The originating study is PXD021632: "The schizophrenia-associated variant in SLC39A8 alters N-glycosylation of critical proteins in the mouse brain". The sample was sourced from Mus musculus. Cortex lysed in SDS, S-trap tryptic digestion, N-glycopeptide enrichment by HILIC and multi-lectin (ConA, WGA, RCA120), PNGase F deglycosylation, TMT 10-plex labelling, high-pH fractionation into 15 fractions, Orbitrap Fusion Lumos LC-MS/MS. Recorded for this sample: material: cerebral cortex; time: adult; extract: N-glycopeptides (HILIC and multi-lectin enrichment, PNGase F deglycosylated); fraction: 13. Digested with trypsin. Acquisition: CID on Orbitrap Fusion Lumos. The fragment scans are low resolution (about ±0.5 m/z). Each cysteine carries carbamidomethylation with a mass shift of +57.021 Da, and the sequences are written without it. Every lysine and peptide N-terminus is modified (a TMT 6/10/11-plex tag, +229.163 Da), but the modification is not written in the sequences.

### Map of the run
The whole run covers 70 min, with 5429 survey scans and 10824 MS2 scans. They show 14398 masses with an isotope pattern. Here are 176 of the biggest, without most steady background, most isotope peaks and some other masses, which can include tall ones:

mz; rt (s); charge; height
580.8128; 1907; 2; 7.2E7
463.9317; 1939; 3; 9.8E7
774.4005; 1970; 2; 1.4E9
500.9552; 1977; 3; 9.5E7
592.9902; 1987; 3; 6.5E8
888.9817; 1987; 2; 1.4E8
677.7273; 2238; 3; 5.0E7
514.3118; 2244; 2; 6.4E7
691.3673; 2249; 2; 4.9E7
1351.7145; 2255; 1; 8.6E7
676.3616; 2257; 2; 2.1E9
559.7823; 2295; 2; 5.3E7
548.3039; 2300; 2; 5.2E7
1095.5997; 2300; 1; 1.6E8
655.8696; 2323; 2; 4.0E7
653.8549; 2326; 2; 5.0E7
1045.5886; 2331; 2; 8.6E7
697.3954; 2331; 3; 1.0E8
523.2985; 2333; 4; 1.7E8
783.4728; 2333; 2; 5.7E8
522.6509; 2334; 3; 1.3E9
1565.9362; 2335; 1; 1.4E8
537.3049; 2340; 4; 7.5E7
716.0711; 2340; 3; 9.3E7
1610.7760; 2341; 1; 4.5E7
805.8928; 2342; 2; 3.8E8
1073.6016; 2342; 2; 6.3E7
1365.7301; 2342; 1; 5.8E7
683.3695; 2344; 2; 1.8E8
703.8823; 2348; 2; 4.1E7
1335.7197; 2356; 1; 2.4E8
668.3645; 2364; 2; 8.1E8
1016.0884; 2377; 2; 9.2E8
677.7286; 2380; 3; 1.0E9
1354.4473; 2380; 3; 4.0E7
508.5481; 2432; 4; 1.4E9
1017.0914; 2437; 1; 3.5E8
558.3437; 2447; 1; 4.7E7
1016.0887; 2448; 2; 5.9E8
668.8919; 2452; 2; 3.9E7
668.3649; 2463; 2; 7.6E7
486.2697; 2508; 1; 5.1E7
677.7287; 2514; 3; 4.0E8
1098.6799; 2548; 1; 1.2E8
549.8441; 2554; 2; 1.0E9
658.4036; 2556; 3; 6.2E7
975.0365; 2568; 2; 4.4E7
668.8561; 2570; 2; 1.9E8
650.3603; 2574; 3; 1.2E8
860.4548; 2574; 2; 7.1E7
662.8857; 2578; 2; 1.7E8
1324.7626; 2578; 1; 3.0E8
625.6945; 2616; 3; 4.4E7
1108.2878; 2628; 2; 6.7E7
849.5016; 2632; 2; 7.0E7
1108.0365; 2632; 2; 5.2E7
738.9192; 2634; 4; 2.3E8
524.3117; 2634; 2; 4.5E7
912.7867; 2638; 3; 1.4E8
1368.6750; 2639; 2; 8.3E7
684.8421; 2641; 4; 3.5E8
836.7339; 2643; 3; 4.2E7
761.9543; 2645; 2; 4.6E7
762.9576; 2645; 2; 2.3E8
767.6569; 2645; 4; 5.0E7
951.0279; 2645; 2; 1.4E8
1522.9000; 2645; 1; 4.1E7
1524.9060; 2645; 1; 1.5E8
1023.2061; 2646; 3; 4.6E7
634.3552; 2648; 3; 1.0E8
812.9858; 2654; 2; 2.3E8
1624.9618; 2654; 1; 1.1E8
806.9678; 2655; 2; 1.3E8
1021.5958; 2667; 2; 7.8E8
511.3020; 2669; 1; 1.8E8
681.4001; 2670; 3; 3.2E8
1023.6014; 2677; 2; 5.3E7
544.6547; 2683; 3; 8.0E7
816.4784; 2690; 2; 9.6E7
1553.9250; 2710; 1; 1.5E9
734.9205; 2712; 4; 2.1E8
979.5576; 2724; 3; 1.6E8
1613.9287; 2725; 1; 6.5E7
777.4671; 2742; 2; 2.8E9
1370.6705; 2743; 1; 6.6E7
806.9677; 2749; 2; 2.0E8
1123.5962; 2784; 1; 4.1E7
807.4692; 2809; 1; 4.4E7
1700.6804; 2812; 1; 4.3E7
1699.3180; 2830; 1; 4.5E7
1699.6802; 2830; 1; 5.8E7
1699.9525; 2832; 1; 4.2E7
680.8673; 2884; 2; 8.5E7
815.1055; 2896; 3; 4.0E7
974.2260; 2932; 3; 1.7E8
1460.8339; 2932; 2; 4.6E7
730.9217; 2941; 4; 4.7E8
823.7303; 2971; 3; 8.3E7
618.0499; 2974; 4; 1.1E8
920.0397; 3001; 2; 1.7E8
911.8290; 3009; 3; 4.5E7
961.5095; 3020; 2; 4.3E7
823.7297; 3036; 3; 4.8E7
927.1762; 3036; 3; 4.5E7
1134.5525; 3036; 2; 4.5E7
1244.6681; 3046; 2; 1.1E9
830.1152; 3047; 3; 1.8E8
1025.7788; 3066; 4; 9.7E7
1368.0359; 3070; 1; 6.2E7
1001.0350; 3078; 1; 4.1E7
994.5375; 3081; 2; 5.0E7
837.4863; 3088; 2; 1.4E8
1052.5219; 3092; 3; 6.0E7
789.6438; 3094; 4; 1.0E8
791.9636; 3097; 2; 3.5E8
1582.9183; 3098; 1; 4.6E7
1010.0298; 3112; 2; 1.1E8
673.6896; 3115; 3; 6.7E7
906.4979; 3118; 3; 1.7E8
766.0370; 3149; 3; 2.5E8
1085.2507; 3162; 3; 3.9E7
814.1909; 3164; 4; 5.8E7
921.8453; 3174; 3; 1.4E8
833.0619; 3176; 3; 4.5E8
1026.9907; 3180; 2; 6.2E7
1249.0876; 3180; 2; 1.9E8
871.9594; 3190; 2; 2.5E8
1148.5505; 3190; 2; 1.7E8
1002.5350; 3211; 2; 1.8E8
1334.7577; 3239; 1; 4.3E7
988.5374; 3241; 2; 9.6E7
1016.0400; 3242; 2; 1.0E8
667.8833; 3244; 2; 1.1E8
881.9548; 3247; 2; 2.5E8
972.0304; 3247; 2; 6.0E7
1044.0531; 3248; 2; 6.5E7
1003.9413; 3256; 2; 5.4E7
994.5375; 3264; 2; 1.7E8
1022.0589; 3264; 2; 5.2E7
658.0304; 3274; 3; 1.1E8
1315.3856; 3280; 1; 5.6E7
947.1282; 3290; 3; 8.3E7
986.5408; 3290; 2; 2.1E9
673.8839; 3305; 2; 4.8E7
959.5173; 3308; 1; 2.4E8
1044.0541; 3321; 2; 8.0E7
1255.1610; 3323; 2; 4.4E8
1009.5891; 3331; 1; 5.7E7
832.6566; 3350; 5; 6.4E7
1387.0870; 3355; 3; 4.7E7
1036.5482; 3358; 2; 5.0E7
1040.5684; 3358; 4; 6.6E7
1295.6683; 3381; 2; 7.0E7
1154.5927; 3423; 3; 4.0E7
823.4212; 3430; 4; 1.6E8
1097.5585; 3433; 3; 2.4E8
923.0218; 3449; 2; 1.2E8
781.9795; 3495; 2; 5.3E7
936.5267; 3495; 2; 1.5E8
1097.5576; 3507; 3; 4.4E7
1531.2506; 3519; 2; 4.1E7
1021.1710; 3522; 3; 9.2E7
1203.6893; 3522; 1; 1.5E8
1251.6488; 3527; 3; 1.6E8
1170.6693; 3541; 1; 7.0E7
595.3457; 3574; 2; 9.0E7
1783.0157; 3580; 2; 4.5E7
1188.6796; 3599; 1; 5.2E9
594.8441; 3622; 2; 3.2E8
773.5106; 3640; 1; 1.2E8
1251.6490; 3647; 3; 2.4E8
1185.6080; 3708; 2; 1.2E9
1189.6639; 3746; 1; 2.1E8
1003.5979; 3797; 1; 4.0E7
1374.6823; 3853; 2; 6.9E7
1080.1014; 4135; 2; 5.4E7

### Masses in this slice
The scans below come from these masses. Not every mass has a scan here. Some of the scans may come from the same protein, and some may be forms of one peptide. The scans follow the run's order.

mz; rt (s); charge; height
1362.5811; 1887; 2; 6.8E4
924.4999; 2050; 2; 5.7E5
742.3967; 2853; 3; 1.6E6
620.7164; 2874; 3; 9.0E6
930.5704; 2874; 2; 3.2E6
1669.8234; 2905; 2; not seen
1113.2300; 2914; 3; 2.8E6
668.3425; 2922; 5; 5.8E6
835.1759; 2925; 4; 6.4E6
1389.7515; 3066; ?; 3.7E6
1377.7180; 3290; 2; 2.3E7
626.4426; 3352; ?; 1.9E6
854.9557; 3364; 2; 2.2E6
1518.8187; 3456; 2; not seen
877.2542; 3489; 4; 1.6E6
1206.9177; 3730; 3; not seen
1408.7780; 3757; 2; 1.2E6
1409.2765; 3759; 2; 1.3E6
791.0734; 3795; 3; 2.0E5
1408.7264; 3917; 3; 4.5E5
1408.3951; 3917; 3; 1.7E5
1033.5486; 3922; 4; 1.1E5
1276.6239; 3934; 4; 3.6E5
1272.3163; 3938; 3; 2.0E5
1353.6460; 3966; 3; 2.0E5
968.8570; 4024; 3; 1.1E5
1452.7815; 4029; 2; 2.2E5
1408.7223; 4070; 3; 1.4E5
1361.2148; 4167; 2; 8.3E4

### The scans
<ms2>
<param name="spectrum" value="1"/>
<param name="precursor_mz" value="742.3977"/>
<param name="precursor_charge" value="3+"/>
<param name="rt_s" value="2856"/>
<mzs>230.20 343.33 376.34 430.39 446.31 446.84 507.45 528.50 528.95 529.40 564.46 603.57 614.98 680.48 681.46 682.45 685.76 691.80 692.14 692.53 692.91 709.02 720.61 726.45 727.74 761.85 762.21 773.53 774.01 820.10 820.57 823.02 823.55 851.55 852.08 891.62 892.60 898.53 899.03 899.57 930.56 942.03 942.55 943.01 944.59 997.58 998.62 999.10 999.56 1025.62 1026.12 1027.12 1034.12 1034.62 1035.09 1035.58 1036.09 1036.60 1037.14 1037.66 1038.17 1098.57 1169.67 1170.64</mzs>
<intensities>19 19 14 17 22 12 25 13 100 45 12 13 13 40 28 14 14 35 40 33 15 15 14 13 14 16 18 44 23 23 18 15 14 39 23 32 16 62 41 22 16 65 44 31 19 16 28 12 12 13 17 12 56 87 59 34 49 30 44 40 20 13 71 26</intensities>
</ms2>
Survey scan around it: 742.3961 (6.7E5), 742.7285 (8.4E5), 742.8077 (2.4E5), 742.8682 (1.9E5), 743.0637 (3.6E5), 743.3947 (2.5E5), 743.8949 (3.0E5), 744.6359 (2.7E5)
Ion assignments: 680.48 (y5), 997.58 (y8 +GME), 1098.57 (y9 +T), 1169.67 (y10 +A), 898.53 (y14²⁺), 942.03 (y15²⁺ +S), 343.33 (b1 +I), 430.39 (b2 +S), 528.95 (b6²⁺), 614.98 (b8²⁺ +AT), 709.02 (b10²⁺ +GM), 773.53 (b11²⁺ +E), 823.02 (b12²⁺ +V), 851.55 (b13²⁺ +G), 944.59 (b14²⁺ +W), 1026.12 (b15²⁺ +Y), 564.46 (b7²⁺ or y4-NH3), 1170.64 (y10 M+1)
Candidate: ISPGKN(deam)ATGMEVGWYR
Est. probability: 80%
Runners-up: something unlisted [20%]
Protein: Myelin-oligodendrocyte glycoprotein (Mog, Q61885), if the peptide is right

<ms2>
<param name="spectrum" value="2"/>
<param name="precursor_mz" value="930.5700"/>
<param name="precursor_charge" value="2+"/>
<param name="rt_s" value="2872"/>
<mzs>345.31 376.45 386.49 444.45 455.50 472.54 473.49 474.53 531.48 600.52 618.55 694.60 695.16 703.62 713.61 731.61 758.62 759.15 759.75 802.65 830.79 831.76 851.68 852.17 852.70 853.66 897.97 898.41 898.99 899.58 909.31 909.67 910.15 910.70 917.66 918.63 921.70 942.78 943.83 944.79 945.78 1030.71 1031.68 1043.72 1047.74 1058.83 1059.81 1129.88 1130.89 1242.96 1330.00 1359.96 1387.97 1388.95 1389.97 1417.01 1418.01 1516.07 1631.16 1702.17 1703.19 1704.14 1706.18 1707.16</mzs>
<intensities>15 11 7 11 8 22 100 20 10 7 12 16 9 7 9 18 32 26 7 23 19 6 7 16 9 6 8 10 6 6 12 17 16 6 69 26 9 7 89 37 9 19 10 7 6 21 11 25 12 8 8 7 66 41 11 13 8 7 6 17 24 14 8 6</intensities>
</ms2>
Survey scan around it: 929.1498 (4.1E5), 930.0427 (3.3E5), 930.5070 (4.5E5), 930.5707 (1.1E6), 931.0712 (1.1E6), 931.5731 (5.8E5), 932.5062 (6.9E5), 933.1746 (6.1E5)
Ion assignments: 376.45 (y1 +K), 473.49 (y2 +P), 830.79 (y3 +K), 943.83 (y4 +L), 1058.83 (y5 +D), 1129.88 (y6 +A), 1242.96 (y7 +L), 1330.00 (y8 +S), 1417.01 (y9 +S), 1516.07 (y10 +V), 758.62 (y10²⁺), 345.31 (b1 +N(deam)), 444.45 (b2 +V), 531.48 (b3 +S), 618.55 (b4 +S), 731.61 (b5 +L), 802.65 (b6 +A), 917.66 (b7 +D), 1030.71 (b8 +L), 1387.97 (b9 +K), 694.60 (b9²⁺), 455.50 (y2-H2O), 600.52 (b4-H2O), 713.61 (b5-H2O), 703.62 (a5), 1359.96 (a9), 921.70 (precursor-H2O²⁺), 474.53 (y2 M+1), 831.76 (y3 M+1), 918.63 (b7 M+1), 944.79 (y4 M+1), 1031.68 (b8 M+1), 1059.81 (y5 M+1), 1130.89 (y6 M+1), 1388.95 (b9 M+1), 1418.01 (y9 M+1)
Candidate: N(deam)VSSLADLKPK
Est. probability: 99%
Runners-up: none found
Protein: SLIT and NTRK-like protein 1 (Slitrk1, Q810C1)

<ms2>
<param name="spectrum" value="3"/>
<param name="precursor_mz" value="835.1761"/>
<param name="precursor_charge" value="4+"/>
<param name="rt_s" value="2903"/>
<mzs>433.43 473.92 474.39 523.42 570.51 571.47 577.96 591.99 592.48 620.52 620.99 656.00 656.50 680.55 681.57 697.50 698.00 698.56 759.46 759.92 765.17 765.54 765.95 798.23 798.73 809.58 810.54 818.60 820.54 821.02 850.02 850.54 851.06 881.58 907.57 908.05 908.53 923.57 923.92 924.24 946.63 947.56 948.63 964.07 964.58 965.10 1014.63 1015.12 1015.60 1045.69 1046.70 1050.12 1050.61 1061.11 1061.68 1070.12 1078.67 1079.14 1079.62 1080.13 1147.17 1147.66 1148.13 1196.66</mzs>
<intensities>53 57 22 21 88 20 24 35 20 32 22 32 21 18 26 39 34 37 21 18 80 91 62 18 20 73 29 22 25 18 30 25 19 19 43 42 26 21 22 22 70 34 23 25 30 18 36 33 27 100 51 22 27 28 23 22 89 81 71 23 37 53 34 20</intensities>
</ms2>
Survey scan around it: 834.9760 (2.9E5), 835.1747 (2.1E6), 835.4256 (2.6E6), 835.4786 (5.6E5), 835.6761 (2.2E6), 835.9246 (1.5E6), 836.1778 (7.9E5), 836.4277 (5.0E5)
Ion assignments: 433.43 (y2 +GK), 570.51 (y3 +H), 698.56 (y4 +Q), 948.63 (y6 +IH), 850.02 (y12²⁺), 907.57 (y13²⁺ +N(deam)), 964.07 (y14²⁺ +I), 1014.63 (y15²⁺ +T), 1050.12 (y16²⁺ +A), 1078.67 (y17²⁺ +G), 1147.17 (y18²⁺ +H), 765.17 (y18³⁺), 1196.66 (y19²⁺ +V), 680.55 (b4), 809.58 (b5 +E), 946.63 (b6 +H), 473.92 (b6²⁺), 1045.69 (b7 +V), 523.42 (b7²⁺), 591.99 (b8²⁺ +H), 620.52 (b9²⁺ +G), 656.00 (b10²⁺ +A), 820.54 (b13²⁺ +TIN(deam)), 923.92 (b22³⁺), 818.60 (y5-NH3), 571.47 (y3 M+1), 810.54 (b5 M+1), 947.56 (b6 M+1), 1046.70 (b7 M+1)
Candidate: VFFGEHVHGATIN(deam)FTMENQIHQHGK
Est. probability: 85%
Runners-up: VFFGEHVHGATINFTMEN(deam)QIHQHGK [5%]
Protein: Synaptic vesicle glycoprotein 2B (Sv2b, Q8BG39)

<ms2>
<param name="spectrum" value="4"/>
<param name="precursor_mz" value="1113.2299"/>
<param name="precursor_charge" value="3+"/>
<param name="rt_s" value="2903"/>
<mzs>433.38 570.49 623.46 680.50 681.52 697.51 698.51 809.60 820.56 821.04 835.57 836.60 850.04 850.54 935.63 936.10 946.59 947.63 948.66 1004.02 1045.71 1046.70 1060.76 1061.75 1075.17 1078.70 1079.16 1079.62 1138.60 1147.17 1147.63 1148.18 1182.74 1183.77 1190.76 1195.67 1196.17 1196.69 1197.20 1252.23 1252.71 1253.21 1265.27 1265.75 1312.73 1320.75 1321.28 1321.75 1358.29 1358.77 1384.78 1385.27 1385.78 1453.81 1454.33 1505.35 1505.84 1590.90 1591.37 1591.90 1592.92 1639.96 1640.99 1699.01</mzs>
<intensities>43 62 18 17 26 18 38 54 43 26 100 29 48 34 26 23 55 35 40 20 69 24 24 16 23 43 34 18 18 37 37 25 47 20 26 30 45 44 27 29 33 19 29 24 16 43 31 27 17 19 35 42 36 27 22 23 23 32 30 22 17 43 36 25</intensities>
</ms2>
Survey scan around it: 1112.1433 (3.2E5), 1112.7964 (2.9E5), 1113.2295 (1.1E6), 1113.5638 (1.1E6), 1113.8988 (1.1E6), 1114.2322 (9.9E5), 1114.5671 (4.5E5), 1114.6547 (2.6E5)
The same neutral mass as scan 3, at another charge and at about the same time. The peaks in common include that scan's y2, y3, y4, y6, y12²⁺, y17²⁺, y18²⁺ and y19²⁺.
Ion assignments: 433.38 (y2 +GK), 570.49 (y3 +H), 698.51 (y4 +Q), 835.57 (y5 +H), 948.66 (y6 +I), 1190.76 (y8 +NQ), 1699.01 (y12), 850.04 (y12²⁺), 1078.70 (y17²⁺), 1147.17 (y18²⁺ +H), 1196.69 (y19²⁺ +V), 1265.27 (y20²⁺ +H), 1358.29 (y22²⁺ +GE), 1505.35 (y24²⁺ +FF), 1004.02 (y24³⁺), 623.46 (b3 +VFF), 680.50 (b4 +G), 809.60 (b5 +E), 946.59 (b6 +H), 1045.71 (b7 +V), 1182.74 (b8 +H), 1639.96 (b13), 820.56 (b13²⁺), 1195.67 (b19²⁺), 1252.23 (b20²⁺ +I), 1320.75 (b21²⁺ +H), 1384.78 (b22²⁺ +Q), 681.52 (y4-NH3), 935.63 (b15-H2O²⁺), 836.60 (y5 M+1), 947.63 (b6 M+1), 1046.70 (b7 M+1), 1183.77 (b8 M+1), 1640.99 (b13 M+1)
Candidate: VFFGEHVHGATIN(deam)FTMENQIHQHGK
Est. probability: 98%
Runners-up: none found
Protein: Synaptic vesicle glycoprotein 2B (Sv2b, Q8BG39)

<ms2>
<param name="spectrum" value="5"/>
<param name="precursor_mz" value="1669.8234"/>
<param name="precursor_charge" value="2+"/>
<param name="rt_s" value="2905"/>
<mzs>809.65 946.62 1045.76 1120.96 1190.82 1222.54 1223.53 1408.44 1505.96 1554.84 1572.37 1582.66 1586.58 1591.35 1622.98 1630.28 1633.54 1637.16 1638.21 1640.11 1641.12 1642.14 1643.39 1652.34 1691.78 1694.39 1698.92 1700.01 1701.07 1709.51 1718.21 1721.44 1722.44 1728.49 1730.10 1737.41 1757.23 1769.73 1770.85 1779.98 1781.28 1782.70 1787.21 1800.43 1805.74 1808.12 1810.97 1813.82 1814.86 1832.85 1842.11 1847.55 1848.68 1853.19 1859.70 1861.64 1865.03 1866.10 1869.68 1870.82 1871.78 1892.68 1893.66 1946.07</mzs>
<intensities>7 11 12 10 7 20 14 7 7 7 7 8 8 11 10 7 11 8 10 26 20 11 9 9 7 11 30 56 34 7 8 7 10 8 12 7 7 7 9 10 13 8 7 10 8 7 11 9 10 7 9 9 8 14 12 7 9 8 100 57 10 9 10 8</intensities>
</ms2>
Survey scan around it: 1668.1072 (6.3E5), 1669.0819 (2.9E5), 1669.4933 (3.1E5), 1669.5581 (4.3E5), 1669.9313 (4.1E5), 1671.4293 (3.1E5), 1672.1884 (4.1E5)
Ion assignments: -
Candidate: no peptide assigned

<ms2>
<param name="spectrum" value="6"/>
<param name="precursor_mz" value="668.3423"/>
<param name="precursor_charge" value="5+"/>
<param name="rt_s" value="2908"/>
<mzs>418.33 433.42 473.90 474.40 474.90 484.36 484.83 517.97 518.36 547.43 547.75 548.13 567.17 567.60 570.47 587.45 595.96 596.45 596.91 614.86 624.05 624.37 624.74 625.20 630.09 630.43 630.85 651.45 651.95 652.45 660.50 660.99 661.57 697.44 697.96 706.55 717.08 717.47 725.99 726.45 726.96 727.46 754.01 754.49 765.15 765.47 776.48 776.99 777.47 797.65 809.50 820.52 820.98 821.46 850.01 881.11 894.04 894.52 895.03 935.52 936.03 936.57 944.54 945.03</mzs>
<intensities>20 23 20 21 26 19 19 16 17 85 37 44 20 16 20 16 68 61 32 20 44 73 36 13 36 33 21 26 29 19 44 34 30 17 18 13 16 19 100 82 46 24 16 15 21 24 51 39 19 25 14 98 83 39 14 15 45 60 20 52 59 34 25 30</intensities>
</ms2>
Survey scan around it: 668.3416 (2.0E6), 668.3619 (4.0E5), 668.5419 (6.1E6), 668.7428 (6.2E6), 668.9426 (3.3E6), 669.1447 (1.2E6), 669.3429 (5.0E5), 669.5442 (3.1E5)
The same neutral mass as scan 3, at another charge and at about the same time. The peaks in common include scan 3's b5, b6²⁺, b13²⁺, y2, y3 and y12²⁺.
Ion assignments: 433.42 (y2 +GK), 570.47 (y3 +H), 850.01 (y12²⁺), 809.50 (b5), 473.90 (b6²⁺ +H), 706.55 (b11²⁺), 820.52 (b13²⁺ +IN(deam)), 894.04 (b14²⁺ +F), 944.54 (b15²⁺ +T)
Candidate: VFFGEHVHGATIN(deam)FTMENQIHQHGK
Est. probability: 90%
Runners-up: none found
Protein: Synaptic vesicle glycoprotein 2B (Sv2b, Q8BG39)

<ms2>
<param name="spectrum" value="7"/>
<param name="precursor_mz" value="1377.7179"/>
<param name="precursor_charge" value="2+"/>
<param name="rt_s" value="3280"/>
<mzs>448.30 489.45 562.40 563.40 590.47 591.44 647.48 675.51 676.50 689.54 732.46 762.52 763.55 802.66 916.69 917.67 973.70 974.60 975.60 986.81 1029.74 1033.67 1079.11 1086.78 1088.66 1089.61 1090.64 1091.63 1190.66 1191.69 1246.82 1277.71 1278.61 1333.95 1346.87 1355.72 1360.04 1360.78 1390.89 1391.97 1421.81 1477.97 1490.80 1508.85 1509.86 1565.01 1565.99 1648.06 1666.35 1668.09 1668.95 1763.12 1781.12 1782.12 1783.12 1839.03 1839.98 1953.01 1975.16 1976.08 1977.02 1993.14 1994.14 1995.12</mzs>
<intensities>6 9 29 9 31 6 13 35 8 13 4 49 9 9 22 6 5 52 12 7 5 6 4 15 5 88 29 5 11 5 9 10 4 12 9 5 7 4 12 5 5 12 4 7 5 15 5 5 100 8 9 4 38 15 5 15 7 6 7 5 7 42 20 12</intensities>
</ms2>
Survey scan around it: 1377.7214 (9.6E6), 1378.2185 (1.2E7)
Ion assignments: 489.45 (y2 +LK), 590.47 (y3 +T), 689.54 (y4 +V), 802.66 (y5 +L), 916.69 (y6 +N), 1029.74 (y7 +I), 1086.78 (y8 +G), 1246.82 (y9 +C), 1333.95 (y10 +S), 1390.89 (y11 +G), 1477.97 (y12 +S), 1565.01 (y13 +S), 1781.12 (y15 +DT), 1993.14 (y17 +PN(deam)), 448.30 (b2 +AF), 562.40 (b3 +N), 675.51 (b4 +I), 762.52 (b5 +S), 974.60 (b7 +PN(deam)), 1089.61 (b8 +D), 1190.66 (b9 +T), 1277.71 (b10 +S), 1421.81 (b12 +SG), 1508.85 (b13 +S), 1668.95 (b14 +C), 1839.03 (b16 +GI), 1953.01 (b17 +N), 1648.06 (y14-H2O), 1763.12 (y15-H2O), 1975.16 (y17-H2O), 1346.87 (b11-H2O), 1490.80 (b13-H2O), 647.48 (a4), 563.40 (b3 M+1), 591.44 (y3 M+1), 676.50 (b4 M+1), 763.55 (b5 M+1), 917.67 (y6 M+1), 975.60 (b7 M+1), 1090.64 (b8 M+1), 1191.69 (b9 M+1), 1278.61 (b10 M+1), 1391.97 (y11 M+1), 1509.86 (b13 M+1), 1565.99 (y13 M+1), 1782.12 (y15 M+1), 1839.98 (b16 M+1), 1994.14 (y17 M+1)
Candidate: AFNISPN(deam)DTSSGSCGINLVTLK
Est. probability: 95%
Runners-up: none found
Protein: Lysosome-associated membrane glycoprotein 1 (Lamp1, P11438)

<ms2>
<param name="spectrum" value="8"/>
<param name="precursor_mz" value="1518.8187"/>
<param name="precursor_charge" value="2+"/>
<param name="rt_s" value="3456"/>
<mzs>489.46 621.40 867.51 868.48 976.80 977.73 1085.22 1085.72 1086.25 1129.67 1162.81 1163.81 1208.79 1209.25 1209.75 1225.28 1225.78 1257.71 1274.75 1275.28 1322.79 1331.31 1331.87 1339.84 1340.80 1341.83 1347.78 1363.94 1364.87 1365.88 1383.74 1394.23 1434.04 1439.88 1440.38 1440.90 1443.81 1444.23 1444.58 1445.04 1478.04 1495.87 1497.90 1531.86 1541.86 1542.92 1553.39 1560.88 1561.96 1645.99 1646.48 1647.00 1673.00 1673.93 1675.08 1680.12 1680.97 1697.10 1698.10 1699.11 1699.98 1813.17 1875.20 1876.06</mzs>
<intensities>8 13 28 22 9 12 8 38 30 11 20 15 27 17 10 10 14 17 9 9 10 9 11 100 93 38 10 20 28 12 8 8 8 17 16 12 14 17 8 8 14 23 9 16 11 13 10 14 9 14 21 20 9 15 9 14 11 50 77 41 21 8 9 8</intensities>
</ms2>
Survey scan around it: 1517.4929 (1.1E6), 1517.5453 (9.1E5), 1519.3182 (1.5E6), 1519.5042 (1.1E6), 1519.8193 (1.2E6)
Ion assignments: 489.46 (y2 +LK), 976.80 (y6), 1162.81 (y8 +GE), 1364.87 (y10 +SN(deam)), 1478.04 (y11 +I), 1698.10 (y13 +GY), 1813.17 (y14 +D), 1085.72 (y15²⁺ +K), 1208.79 (y17²⁺ +MD), 621.40 (b3 +IYD), 867.51 (b5 +MD), 1339.84 (b7 +KD), 1673.00 (b10 +GYI), 1225.28 (b17²⁺), 1274.75 (b18²⁺ +V), 1331.31 (b19²⁺ +L), 1322.79 (b7-NH3), 1541.86 (b9-H2O), 1542.92 (b9-NH3), 1531.86 (a9), 1347.78 (y10-NH3 or y19²⁺), 1163.81 (y8 M+1), 1340.80 (b7 M+1), 1365.88 (y10 M+1), 1699.11 (y13 M+1)
Candidate: IYDMDKDGYISN(deam)GELFQVLK
Est. probability: 85%
Runners-up: something unlisted [15%]
Protein: Calcineurin subunit B type 1 (Ppp3r1, Q63810)

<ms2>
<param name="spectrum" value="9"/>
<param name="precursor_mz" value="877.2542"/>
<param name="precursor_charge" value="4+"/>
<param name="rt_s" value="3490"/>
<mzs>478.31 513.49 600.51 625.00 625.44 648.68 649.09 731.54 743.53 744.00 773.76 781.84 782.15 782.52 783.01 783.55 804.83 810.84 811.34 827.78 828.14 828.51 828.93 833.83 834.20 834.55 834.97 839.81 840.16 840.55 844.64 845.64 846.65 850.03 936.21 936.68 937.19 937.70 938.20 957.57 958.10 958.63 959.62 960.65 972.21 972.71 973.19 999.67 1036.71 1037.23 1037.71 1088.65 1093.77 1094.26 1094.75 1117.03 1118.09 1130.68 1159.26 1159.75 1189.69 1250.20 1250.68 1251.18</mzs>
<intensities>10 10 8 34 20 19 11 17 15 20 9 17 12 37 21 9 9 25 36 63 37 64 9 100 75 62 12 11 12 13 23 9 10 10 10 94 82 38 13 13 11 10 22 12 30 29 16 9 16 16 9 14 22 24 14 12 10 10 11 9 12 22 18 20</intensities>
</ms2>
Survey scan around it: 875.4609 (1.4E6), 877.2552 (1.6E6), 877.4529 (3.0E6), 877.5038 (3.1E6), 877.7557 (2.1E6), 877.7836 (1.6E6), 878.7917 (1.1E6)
Ion assignments: 846.65 (y3 +IKK), 936.68 (y10²⁺), 972.21 (y11²⁺ +A), 1036.71 (y12²⁺ +E), 1093.77 (y13²⁺ +N), 1159.26 (y14²⁺ +M), 513.49 (b3 +AVI), 600.51 (b4 +S), 731.54 (b5 +M), 844.64 (b6 +L), 959.62 (b7 +N(deam)), 1088.65 (b8 +E), 1189.69 (b9 +T), 782.52 (b12²⁺ +MNE), 828.51 (y3-H2O), 845.64 (b6 M+1), 960.65 (b7 M+1)
Candidate: AVISMLN(deam)ETMNEAPEETKIVIKK
Est. probability: 90%
Runners-up: none found
Protein: Excitatory amino acid transporter 2 (Slc1a2, P43006)

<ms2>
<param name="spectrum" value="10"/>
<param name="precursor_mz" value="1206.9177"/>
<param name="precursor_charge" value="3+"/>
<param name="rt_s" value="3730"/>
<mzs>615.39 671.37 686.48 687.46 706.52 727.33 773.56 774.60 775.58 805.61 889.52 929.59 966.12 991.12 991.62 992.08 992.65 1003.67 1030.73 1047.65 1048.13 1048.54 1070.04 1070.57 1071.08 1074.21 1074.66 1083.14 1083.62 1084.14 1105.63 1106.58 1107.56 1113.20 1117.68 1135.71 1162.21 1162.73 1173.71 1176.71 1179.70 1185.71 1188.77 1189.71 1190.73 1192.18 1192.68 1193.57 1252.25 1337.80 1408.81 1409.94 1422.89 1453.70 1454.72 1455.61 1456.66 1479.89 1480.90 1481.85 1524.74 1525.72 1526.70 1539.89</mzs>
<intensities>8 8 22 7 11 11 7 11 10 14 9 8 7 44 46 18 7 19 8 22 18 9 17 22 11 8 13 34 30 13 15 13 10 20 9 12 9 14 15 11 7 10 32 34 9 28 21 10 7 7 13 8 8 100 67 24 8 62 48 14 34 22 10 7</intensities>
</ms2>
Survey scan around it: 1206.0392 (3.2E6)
Ion assignments: 671.37 (y5), 889.52 (y7 +SM), 1453.70 (y12), 727.33 (y12²⁺), 1524.74 (y13 +A), 1070.04 (y18²⁺), 1105.63 (y19²⁺ +A), 706.52 (b4), 805.61 (b5 +V), 1135.71 (b9), 1337.80 (b11 +SD), 1479.89 (b13 +AA), 991.12 (b17²⁺), 1047.65 (b18²⁺ +L), 1083.14 (b19²⁺ +A), 1189.71 (y21-H2O²⁺), 1117.68 (b9-H2O), 1074.21 (b19-H2O²⁺), 1408.81 (b12 or b25²⁺), 1454.72 (y12 M+1), 1480.90 (b13 M+1), 1525.72 (y13 M+1)
Candidate: YTIVVSATASDAAPLQYLAPYSGCSMGEYFR via the M+1 peak
Est. probability: 90%
Runners-up: none found
Protein: ATP synthase F(1) complex subunit alpha, mitochondrial (Atp5f1a, Q03265)

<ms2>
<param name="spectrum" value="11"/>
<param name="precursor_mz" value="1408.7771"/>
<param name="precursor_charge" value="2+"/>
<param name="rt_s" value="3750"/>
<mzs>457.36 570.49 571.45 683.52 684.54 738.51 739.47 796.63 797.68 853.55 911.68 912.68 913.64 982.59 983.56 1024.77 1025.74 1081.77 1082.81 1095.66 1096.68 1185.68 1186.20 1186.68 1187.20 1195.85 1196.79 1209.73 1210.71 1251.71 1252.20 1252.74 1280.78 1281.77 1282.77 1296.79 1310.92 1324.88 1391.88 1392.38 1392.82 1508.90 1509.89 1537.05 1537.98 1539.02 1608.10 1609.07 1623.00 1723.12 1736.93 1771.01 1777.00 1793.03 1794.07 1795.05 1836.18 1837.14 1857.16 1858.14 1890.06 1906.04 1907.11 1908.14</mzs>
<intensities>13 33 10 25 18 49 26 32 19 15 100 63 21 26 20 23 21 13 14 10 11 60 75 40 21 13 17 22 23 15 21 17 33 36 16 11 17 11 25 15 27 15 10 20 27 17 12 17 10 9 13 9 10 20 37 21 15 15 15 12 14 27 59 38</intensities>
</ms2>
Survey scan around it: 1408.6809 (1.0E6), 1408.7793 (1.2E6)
Ion assignments: 738.51 (y4), 853.55 (y5 +N(deam)), 982.59 (y6 +E), 1095.66 (y7 +I), 1209.73 (y8 +N), 1280.78 (y9 +A), 1793.03 (y14), 1906.04 (y15 +L), 457.36 (b2 +NL), 570.49 (b3 +I), 683.52 (b4 +L), 796.63 (b5 +L), 911.68 (b6 +D), 1024.77 (b7 +L), 1081.77 (b8 +G), 1195.85 (b9 +N), 1537.05 (b12 +NNI), 1608.10 (b13 +A), 571.45 (b3 M+1), 739.47 (y4 M+1), 797.68 (b5 M+1), 912.68 (b6 M+1), 983.56 (y6 M+1)
Candidate: NLILLDLGNNNIANIEN(deam)NTFK
Est. probability: 60%
Runners-up: NLILLDLGNNNIANIENN(deam)TFK [30%]
Protein: SLIT and NTRK-like protein 1 (Slitrk1, Q810C1)

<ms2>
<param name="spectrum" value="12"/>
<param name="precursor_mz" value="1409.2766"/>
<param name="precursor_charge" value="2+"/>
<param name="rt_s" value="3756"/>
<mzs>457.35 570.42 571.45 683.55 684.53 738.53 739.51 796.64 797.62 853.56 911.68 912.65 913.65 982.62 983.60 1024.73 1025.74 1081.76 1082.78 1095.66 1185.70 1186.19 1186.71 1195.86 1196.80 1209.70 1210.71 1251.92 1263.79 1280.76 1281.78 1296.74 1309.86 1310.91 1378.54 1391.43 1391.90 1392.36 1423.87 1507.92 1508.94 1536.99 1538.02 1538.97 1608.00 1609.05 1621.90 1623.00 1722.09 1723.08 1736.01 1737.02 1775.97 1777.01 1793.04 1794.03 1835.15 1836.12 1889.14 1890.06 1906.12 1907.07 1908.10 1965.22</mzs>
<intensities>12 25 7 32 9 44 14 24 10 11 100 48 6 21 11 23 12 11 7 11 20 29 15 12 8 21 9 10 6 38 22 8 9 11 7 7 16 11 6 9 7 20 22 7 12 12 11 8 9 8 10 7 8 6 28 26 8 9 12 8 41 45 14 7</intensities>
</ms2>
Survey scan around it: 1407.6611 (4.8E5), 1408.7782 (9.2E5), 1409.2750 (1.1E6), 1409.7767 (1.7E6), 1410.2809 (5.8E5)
Ion assignments: 738.53 (y4), 853.56 (y5 +N(deam)), 982.62 (y6 +E), 1095.66 (y7 +I), 1209.70 (y8 +N), 1280.76 (y9 +A), 1507.92 (y11 +NI), 1621.90 (y12 +N), 1736.01 (y13 +N), 1793.04 (y14 +G), 1906.12 (y15 +L), 457.35 (b2 +NL), 570.42 (b3 +I), 683.55 (b4 +L), 796.64 (b5 +L), 911.68 (b6 +D), 1024.73 (b7 +L), 1081.76 (b8 +G), 1195.86 (b9 +N), 1309.86 (b10 +N), 1423.87 (b11 +N), 1536.99 (b12 +I), 1608.00 (b13 +A), 1722.09 (b14 +N), 1835.15 (b15 +I), 1263.79 (y9-NH3), 1775.97 (y14-NH3), 1889.14 (y15-NH3), 571.45 (b3 M+1), 684.53 (b4 M+1), 739.51 (y4 M+1), 797.62 (b5 M+1), 912.65 (b6 M+1), 983.60 (y6 M+1), 1025.74 (b7 M+1), 1082.78 (b8 M+1), 1196.80 (b9 M+1), 1210.71 (y8 M+1), 1281.78 (y9 M+1), 1538.02 (b12 M+1), 1609.05 (b13 M+1), 1623.00 (y12 M+1), 1723.08 (b14 M+1), 1737.02 (y13 M+1), 1777.01 (y14-NH3 M+1), 1794.03 (y14 M+1), 1836.12 (b15 M+1), 1890.06 (y15-NH3 M+1), 1907.07 (y15 M+1)
Candidate: NLILLDLGNNNIANIEN(deam)NTFK via the M+1 peak
Est. probability: 75%
Runners-up: something unlisted [25%]
Protein: SLIT and NTRK-like protein 1 (Slitrk1, Q810C1), if the peptide is right

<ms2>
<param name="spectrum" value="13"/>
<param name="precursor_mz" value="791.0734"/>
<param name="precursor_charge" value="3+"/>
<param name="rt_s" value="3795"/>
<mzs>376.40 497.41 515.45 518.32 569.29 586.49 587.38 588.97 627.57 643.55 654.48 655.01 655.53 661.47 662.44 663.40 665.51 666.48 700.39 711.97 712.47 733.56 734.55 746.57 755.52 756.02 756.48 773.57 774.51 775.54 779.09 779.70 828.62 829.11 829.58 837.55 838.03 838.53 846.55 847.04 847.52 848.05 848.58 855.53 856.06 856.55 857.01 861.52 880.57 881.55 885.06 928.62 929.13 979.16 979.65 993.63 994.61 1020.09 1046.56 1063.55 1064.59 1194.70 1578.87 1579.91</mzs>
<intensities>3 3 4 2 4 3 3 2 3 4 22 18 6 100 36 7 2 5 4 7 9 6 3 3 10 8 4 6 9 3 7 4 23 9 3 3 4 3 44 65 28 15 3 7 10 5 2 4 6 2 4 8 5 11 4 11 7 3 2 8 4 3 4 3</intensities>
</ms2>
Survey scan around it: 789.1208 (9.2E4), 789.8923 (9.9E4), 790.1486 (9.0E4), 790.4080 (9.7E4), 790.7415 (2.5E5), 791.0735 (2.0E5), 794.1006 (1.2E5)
Ion assignments: -
Candidate: unassigned

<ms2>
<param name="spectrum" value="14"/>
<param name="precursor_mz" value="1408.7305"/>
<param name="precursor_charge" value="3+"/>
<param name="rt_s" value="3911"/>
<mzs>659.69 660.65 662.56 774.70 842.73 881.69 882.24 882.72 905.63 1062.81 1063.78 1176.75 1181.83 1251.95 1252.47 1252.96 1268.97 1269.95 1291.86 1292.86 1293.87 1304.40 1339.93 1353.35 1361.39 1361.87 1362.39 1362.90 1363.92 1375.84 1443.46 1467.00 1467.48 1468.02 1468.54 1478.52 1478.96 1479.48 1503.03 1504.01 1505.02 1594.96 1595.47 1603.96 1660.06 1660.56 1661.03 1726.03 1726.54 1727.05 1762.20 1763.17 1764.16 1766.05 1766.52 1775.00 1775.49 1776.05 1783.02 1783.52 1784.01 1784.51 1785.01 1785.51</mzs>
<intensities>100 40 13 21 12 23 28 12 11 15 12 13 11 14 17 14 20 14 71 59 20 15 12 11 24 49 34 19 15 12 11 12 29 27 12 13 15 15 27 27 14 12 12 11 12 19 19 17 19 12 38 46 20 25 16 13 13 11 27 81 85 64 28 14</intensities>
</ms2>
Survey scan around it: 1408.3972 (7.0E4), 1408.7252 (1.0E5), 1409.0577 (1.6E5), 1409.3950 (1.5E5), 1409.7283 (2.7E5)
Ion assignments: 659.69 (y4), 774.70 (y5 +N(deam)), 905.63 (y6 +M), 1181.83 (y8 +YI), 1268.97 (y9 +S), 1339.93 (y10 +A), 1503.03 (y11 +Y), 1467.48 (y22²⁺), 662.56 (b4), 1062.81 (b8), 1176.75 (b9 +N), 1291.86 (b10 +D), 1762.20 (b12 +IK), 881.69 (b12²⁺), 1304.40 (b20²⁺), 1361.87 (b21²⁺ +D), 1443.46 (b22²⁺ +Y), 1478.96 (b23²⁺ +A), 1603.96 (b25²⁺ +SY), 1660.56 (b26²⁺ +I), 1726.03 (b27²⁺ +M), 1783.52 (b28²⁺ +N(deam)), 1594.96 (b25-H2O²⁺), 660.65 (y4 M+1), 1063.78 (b8 M+1), 1269.95 (y9 M+1), 1292.86 (b10 M+1), 1504.01 (y11 M+1), 1763.17 (b12 M+1)
Candidate: GDFLASLENDIKPAFGTN(deam)QEDYASYIMN(deam)GIIK
Est. probability: 40%
Runners-up: GDFLASLENDIKPAFGTNQ(deam)EDYASYIMN(deam)GIIK [15%]; GDFLASLENDIKPAFGTNQEDYASYIMN(deam)GIIK via the M+1 peak [15%]; GDFLASLEN(deam)DIKPAFGTNQEDYASYIMN(deam)GIIK [10%]; something unlisted [20%]
Protein: Vesicle-fusing ATPase (Nsf, P46460), if the peptide is right

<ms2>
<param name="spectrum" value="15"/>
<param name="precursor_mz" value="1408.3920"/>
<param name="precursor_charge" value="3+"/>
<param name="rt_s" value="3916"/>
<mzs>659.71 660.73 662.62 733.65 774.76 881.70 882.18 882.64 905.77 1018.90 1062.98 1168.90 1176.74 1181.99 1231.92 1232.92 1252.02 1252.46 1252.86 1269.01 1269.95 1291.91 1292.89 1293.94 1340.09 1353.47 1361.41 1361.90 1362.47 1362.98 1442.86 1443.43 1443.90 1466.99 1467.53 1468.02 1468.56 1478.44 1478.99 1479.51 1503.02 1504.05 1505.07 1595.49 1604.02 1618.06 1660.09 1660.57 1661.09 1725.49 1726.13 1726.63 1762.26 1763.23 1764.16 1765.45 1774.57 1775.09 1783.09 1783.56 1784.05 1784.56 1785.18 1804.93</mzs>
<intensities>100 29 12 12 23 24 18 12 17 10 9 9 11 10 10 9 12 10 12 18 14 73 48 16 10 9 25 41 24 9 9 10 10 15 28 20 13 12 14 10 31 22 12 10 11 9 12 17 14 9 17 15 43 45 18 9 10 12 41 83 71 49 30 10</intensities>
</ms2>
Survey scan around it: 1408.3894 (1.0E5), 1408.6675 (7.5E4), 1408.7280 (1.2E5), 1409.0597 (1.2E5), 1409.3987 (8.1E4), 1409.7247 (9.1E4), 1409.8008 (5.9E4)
Ion assignments: 659.71 (y4), 774.76 (y5 +N(deam)), 905.77 (y6 +M), 1018.90 (y7 +I), 1181.99 (y8 +Y), 1269.01 (y9 +S), 1340.09 (y10 +A), 1503.02 (y11 +Y), 1618.06 (y12 +D), 1231.92 (y20²⁺), 1466.99 (y22²⁺ +IK), 662.62 (b4), 733.65 (b5 +A), 1176.74 (b9), 1291.91 (b10 +D), 1762.26 (b12 +IK), 881.70 (b12²⁺), 1361.41 (b21²⁺), 1442.86 (b22²⁺ +Y), 1478.44 (b23²⁺ +A), 1660.09 (b26²⁺ +SYI), 1725.49 (b27²⁺ +M), 1783.09 (b28²⁺ +N(deam)), 660.73 (y4 M+1), 1269.95 (y9 M+1), 1292.89 (b10 M+1), 1504.05 (y11 M+1), 1763.23 (b12 M+1)
Candidate: GDFLASLENDIKPAFGTNQEDYASYIMN(deam)GIIK
Est. probability: 90%
Runners-up: none found
Protein: Vesicle-fusing ATPase (Nsf, P46460)

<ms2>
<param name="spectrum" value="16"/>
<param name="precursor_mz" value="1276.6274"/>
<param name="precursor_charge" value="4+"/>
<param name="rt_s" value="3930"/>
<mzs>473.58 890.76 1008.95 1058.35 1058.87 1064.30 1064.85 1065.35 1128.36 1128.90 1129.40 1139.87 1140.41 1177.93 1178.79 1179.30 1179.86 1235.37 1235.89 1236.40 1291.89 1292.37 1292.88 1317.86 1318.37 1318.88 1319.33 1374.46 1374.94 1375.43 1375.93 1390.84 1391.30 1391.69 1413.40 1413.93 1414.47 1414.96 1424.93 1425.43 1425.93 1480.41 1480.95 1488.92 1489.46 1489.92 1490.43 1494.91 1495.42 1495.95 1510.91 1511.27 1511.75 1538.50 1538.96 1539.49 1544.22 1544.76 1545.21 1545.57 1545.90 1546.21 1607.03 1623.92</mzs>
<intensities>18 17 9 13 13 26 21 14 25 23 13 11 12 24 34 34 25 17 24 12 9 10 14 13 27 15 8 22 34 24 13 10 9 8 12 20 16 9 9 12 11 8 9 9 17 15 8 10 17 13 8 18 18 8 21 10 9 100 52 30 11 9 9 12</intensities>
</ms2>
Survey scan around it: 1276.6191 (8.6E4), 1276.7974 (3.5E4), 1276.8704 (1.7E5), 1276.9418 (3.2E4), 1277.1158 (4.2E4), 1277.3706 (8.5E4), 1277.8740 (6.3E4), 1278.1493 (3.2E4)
Ion assignments: 473.58 (y2 +PK), 1607.03 (y10), 1064.30 (y14²⁺), 1178.79 (y16²⁺ +TQ), 1235.37 (y17²⁺ +L), 1291.89 (y18²⁺ +I), 1413.40 (y20²⁺ +NE), 1494.91 (y21²⁺ +Y), 1623.92 (b11), 1058.35 (b15²⁺), 1139.87 (b16²⁺ +Y), 1317.86 (b19²⁺ +NEI), 1374.46 (b20²⁺ +L), 1424.93 (b21²⁺ +T), 1488.92 (b22²⁺ +Q), 1544.22 (b34³⁺)
Candidate: HPYFYAPELLYYAEQYNEILTQCCAEADKESCLTPK via the M+1 peak
Est. probability: 60%
Runners-up: something unlisted [40%]
Protein: Albumin (Alb, P07724), if the peptide is right

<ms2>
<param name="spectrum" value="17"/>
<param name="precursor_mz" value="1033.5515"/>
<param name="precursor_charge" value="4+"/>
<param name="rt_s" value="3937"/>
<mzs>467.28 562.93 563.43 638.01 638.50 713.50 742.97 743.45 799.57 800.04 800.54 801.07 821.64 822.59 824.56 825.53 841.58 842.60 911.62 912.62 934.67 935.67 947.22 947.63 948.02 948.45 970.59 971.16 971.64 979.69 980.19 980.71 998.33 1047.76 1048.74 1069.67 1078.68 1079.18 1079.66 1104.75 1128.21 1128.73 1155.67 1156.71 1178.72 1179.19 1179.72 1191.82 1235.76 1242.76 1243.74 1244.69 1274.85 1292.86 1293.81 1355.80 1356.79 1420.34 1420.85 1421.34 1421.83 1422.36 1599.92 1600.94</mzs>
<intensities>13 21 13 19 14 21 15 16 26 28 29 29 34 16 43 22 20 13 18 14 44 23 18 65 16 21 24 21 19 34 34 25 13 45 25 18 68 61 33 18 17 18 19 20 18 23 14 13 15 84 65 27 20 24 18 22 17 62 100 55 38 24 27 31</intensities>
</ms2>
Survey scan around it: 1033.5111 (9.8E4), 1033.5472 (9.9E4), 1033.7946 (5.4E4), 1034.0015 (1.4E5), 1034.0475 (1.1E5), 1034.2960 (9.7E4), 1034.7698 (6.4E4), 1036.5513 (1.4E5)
Ion assignments: 799.57 (y5), 562.93 (y8²⁺ +PN(deam)L), 742.97 (y11²⁺ +CEA), 970.59 (y15²⁺), 1078.68 (y17²⁺ +SE), 1128.21 (y18²⁺ +V), 1420.34 (y23²⁺), 947.63 (y23³⁺), 821.64 (b5), 934.67 (b6 +L), 1047.76 (b7 +I), 1104.75 (b8 +G), 1191.82 (b9 +S), 1292.86 (b10 +T), 1274.85 (b10-H2O), 979.69 (b16-H2O²⁺), 1178.72 (y19²⁺ or y9-NH3), 822.59 (b5 M+1), 935.67 (b6 M+1), 1048.74 (b7 M+1), 1293.81 (b10 M+1)
Candidate: LN(deam)YTVLIGSTPCILTVSETQLLCEAPN(deam)LTGQHK
Est. probability: 60%
Runners-up: LN(deam)YTVLIGSTPCILTVSETQLLCEAPNLTGQ(deam)HK [25%]; something unlisted [15%]
Protein: Plexin-A1 (Plxna1, P70206), if the peptide is right

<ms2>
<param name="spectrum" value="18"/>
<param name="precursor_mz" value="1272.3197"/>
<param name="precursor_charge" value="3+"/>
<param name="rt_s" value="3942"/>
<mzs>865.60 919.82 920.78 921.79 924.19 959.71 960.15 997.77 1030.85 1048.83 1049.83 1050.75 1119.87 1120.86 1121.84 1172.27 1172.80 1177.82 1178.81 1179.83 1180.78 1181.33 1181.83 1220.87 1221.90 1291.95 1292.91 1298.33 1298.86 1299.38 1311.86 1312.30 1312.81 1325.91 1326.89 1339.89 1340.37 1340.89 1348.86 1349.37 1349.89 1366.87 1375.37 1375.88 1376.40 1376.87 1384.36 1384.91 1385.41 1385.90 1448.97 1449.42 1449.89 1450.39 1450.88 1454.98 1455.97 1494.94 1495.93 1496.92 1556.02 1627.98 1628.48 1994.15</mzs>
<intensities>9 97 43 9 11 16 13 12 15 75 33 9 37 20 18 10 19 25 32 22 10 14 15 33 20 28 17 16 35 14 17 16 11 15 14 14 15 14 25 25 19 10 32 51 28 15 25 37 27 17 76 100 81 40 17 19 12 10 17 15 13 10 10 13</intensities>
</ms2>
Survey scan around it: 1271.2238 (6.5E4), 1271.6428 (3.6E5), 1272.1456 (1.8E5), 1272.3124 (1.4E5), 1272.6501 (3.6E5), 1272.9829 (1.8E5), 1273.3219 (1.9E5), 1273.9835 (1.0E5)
Ion assignments: 919.82 (y6), 1048.83 (y7 +E), 1119.87 (y8 +A), 1220.87 (y9 +T), 1291.95 (y10 +A), 1454.98 (y11 +Y), 1556.02 (y12 +T), 924.19 (b14²⁺), 1181.33 (b19²⁺), 1298.33 (b21²⁺ +YA), 1348.86 (b22²⁺ +T), 1384.36 (b23²⁺ +A), 1448.97 (b24²⁺ +E), 1172.27 (b19-H2O²⁺), 1339.89 (b22-H2O²⁺), 1375.37 (b23-H2O²⁺), 959.71 (b15²⁺ or a6), 920.78 (y6 M+1), 1049.83 (y7 M+1), 1120.86 (y8 M+1), 1221.90 (y9 M+1), 1292.91 (y10 M+1), 1455.97 (y11 M+1)
Candidate: VENHYDFQDIASVVALTQTYATAEPFIDAK
Est. probability: 90%
Runners-up: none found
Protein: Synapsin-2 (Syn2, Q64332)

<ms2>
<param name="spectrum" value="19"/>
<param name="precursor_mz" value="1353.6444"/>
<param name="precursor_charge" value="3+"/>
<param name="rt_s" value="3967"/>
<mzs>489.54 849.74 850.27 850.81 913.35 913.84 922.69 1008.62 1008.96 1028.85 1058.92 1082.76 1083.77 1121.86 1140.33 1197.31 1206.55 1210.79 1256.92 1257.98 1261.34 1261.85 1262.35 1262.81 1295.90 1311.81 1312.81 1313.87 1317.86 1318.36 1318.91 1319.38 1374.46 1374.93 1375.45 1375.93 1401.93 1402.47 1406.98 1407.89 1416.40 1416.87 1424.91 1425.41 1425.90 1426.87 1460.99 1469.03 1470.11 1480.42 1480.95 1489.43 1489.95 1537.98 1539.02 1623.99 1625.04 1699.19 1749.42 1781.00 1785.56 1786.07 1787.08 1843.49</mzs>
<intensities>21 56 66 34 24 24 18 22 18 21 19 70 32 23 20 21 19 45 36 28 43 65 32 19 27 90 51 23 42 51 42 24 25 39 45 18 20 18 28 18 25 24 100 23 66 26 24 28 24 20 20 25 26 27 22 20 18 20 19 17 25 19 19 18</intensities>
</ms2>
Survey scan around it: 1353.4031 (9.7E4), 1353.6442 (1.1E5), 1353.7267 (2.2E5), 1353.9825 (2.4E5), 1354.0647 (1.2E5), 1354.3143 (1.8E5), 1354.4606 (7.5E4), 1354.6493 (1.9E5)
Ion assignments: 922.69 (y6), 1082.76 (y7 +C), 1210.79 (y8 +Q), 1311.81 (y9 +T), 1424.91 (y10 +L), 1537.98 (y11 +I), 1781.00 (y13 +NE), 1008.62 (b6), 1460.99 (b10), 1623.99 (b11 +Y), 1058.92 (b15²⁺), 1140.33 (b16²⁺ +Y), 1197.31 (b17²⁺ +N), 1261.85 (b18²⁺ +E), 1318.36 (b19²⁺ +I), 1374.93 (b20²⁺ +L), 1425.41 (b21²⁺ +T), 1489.43 (b22²⁺ +Q), 1749.42 (b26²⁺), 1469.03 (y22-H2O²⁺), 1416.40 (b21-H2O²⁺), 1480.42 (b22-H2O²⁺), 1083.77 (y7 M+1), 1312.81 (y9 M+1), 1539.02 (y11 M+1), 1625.04 (b11 M+1)
Candidate: HPYFYAPELLYYAEQ(deam)YNEILTQCCAEADK
Est. probability: 65%
Runners-up: HPYFYAPELLYYAEQYN(deam)EILTQCCAEADK [20%]; something unlisted [15%]
Protein: Albumin (Alb, P07724)

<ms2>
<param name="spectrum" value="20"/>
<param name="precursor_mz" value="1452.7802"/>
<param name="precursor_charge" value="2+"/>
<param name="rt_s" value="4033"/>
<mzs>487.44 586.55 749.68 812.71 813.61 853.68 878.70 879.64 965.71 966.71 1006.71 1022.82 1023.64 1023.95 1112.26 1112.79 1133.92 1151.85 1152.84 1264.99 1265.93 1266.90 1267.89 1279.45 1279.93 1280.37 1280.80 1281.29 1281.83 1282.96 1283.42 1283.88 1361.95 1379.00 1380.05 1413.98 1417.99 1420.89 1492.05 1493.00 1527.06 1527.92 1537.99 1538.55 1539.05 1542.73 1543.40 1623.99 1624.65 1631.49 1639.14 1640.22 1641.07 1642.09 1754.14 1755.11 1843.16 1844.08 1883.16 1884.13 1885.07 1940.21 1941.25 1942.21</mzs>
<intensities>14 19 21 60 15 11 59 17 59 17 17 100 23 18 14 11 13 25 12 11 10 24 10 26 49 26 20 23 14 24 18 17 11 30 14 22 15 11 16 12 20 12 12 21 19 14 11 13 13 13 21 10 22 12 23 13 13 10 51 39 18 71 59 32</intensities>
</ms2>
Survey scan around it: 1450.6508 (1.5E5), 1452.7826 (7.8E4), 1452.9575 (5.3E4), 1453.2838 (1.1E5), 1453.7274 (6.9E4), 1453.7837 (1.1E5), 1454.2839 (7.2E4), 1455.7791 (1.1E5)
Ion assignments: 812.71 (y8), 1022.82 (y10 +PI), 1151.85 (y11 +E), 1264.99 (y12 +L), 1379.00 (y13 +N), 1492.05 (y14 +L), 1639.14 (y15 +F), 1843.16 (y17 +GF), 1940.21 (y18 +P), 487.44 (b3 +VAS), 586.55 (b4 +V), 749.68 (b5 +Y), 878.70 (b6 +E), 965.71 (b7 +S), 1266.90 (b10 +PGF), 1413.98 (b11 +F), 1527.06 (b12 +L), 1641.07 (b13 +N), 1754.14 (b14 +L), 1883.16 (b15 +E), 1133.92 (y11-H2O), 1361.95 (y13-NH3), 1279.93 (y24-H2O²⁺), 1623.99 (b13-NH3), 813.61 (y8 M+1), 879.64 (b6 M+1), 966.71 (b7 M+1), 1023.64 (y10 M+1), 1152.84 (y11 M+1), 1265.93 (y12 M+1), 1267.89 (b10 M+1), 1380.05 (y13 M+1), 1493.00 (y14 M+1), 1527.92 (b12 M+1), 1640.22 (y15 M+1), 1642.09 (b13 M+1), 1755.11 (b14 M+1), 1844.08 (y17 M+1), 1884.13 (b15 M+1), 1941.25 (y18 M+1)
Candidate: VASVYESPGFFLNLEPIPGALDALR
Est. probability: 99%
Runners-up: none found
Protein: 5'(3')-deoxyribonucleotidase, cytosolic type (Nt5c, Q9JM14)

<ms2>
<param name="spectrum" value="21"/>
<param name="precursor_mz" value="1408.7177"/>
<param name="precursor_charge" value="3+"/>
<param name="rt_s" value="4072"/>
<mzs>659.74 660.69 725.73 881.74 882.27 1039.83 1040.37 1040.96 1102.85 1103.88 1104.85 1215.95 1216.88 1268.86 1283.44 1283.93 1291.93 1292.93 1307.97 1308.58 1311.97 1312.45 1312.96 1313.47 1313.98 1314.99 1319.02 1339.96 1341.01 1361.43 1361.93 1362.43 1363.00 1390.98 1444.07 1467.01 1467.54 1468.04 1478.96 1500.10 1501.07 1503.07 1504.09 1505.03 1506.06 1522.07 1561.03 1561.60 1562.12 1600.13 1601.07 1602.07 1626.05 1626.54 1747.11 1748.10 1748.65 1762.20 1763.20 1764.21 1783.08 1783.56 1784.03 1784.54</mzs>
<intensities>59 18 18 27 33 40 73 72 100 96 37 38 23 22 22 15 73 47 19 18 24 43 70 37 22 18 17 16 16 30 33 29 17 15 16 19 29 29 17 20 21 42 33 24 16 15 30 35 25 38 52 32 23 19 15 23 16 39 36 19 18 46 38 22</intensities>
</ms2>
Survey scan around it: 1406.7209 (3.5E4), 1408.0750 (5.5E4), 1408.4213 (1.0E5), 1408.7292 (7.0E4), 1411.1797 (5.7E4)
Ion assignments: -
Candidate: unassigned

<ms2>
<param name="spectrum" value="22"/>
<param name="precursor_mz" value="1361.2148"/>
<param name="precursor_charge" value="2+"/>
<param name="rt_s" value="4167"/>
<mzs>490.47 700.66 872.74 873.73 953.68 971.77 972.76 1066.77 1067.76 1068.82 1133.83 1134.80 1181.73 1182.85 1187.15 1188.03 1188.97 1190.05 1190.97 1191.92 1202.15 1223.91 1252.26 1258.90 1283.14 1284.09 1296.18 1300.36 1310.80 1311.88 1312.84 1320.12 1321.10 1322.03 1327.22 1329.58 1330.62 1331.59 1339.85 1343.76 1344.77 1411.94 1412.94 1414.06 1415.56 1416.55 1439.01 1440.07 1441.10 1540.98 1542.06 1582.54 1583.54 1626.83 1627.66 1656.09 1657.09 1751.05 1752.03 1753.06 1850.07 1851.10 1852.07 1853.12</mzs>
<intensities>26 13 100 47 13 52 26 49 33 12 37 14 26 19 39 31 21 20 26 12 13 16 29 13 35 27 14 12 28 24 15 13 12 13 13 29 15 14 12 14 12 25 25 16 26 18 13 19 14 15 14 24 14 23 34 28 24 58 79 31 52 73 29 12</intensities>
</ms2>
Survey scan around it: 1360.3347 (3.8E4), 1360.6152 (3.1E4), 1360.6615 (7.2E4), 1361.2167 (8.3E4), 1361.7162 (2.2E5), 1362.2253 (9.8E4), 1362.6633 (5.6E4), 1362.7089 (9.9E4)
Ion assignments: 1066.77 (y8), 1181.73 (y9 +D), 1310.80 (y10 +E), 1751.05 (y14), 1850.07 (y15 +V), 490.47 (b2 +IF), 700.66 (b4 +PI), 872.74 (b6 +GD), 971.77 (b7 +V), 1068.82 (b8 +P), 1411.94 (b11 +LET), 1540.98 (b12 +E), 1656.09 (b13 +D), 953.68 (b7-H2O or y7), 873.73 (b6 M+1), 972.76 (b7 M+1), 1067.76 (y8 M+1), 1182.85 (y9 M+1), 1311.88 (y10 M+1), 1412.94 (b11 M+1), 1542.06 (b12 M+1), 1657.09 (b13 M+1), 1851.10 (y15 M+1)
Candidate: IFPIGDVPLETEDLTSWLYQR
Est. probability: 99%
Runners-up: none found
Protein: Acyl-CoA:lysophosphatidylglycerol acyltransferase 1 (Lpgat1, Q91YX5)

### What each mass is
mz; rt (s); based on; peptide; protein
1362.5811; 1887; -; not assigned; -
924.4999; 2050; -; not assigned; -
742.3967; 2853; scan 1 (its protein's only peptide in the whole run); ISPGKN(deam)ATGMEVGWYR (uncertain); Mog, if the peptide is right (rests on one peptide)
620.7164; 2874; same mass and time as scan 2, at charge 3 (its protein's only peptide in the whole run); N(deam)VSSLADLKPK; Slitrk1 (rests on one peptide)
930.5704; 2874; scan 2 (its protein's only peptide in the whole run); N(deam)VSSLADLKPK; Slitrk1 (rests on one peptide)
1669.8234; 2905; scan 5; not assigned; -
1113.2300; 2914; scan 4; VFFGEHVHGATIN(deam)FTMENQIHQHGK; Sv2b
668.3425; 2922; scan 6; VFFGEHVHGATIN(deam)FTMENQIHQHGK; Sv2b
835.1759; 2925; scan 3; VFFGEHVHGATIN(deam)FTMENQIHQHGK (site uncertain); Sv2b
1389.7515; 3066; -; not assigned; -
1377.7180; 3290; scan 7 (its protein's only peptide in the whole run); AFNISPN(deam)DTSSGSCGINLVTLK; Lamp1 (rests on one peptide)
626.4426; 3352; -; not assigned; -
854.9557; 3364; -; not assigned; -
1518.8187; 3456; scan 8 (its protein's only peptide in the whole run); IYDMDKDGYISN(deam)GELFQVLK; Ppp3r1 (rests on one peptide)
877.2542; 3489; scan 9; AVISMLN(deam)ETMNEAPEETKIVIKK; Slc1a2
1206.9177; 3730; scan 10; YTIVVSATASDAAPLQYLAPYSGCSMGEYFR via the M+1 peak; Atp5f1a
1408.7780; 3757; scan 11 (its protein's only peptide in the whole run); NLILLDLGNNNIANIEN(deam)NTFK (site uncertain); Slitrk1 (rests on one peptide)
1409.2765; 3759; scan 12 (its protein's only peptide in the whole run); NLILLDLGNNNIANIEN(deam)NTFK via the M+1 peak (uncertain); Slitrk1, if the peptide is right (rests on one peptide)
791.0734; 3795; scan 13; not assigned; -
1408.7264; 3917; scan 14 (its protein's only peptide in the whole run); GDFLASLENDIKPAFGTN(deam)QEDYASYIMN(deam)GIIK (only a guess); Nsf, if the peptide is right (rests on one peptide)
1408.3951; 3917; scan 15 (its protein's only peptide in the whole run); GDFLASLENDIKPAFGTNQEDYASYIMN(deam)GIIK; Nsf (rests on one peptide)
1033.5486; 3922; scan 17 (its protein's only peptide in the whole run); LN(deam)YTVLIGSTPCILTVSETQLLCEAPN(deam)LTGQHK (uncertain); Plxna1, if the peptide is right (rests on one peptide)
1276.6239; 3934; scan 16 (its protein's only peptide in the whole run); HPYFYAPELLYYAEQYNEILTQCCAEADKESCLTPK via the M+1 peak (uncertain); Alb, if the peptide is right (rests on one peptide)
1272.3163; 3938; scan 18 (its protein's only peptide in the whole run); VENHYDFQDIASVVALTQTYATAEPFIDAK; Syn2 (rests on one peptide)
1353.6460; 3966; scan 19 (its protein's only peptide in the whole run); HPYFYAPELLYYAEQ(deam)YNEILTQCCAEADK (site uncertain); Alb (rests on one peptide)
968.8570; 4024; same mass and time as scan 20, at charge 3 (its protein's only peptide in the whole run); VASVYESPGFFLNLEPIPGALDALR; Nt5c (rests on one peptide)
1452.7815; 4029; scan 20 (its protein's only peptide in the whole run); VASVYESPGFFLNLEPIPGALDALR; Nt5c (rests on one peptide)
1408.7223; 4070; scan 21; not assigned; -
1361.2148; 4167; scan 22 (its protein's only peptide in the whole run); IFPIGDVPLETEDLTSWLYQR; Lpgat1 (rests on one peptide)

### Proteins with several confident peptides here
- Scans 2 and 11: 2 peptides of SLIT and NTRK-like protein 1 (Slitrk1, Q810C1). These scans cover residues 363-373 and 400-420 of its 696 residues. Scan 12 may belong here too.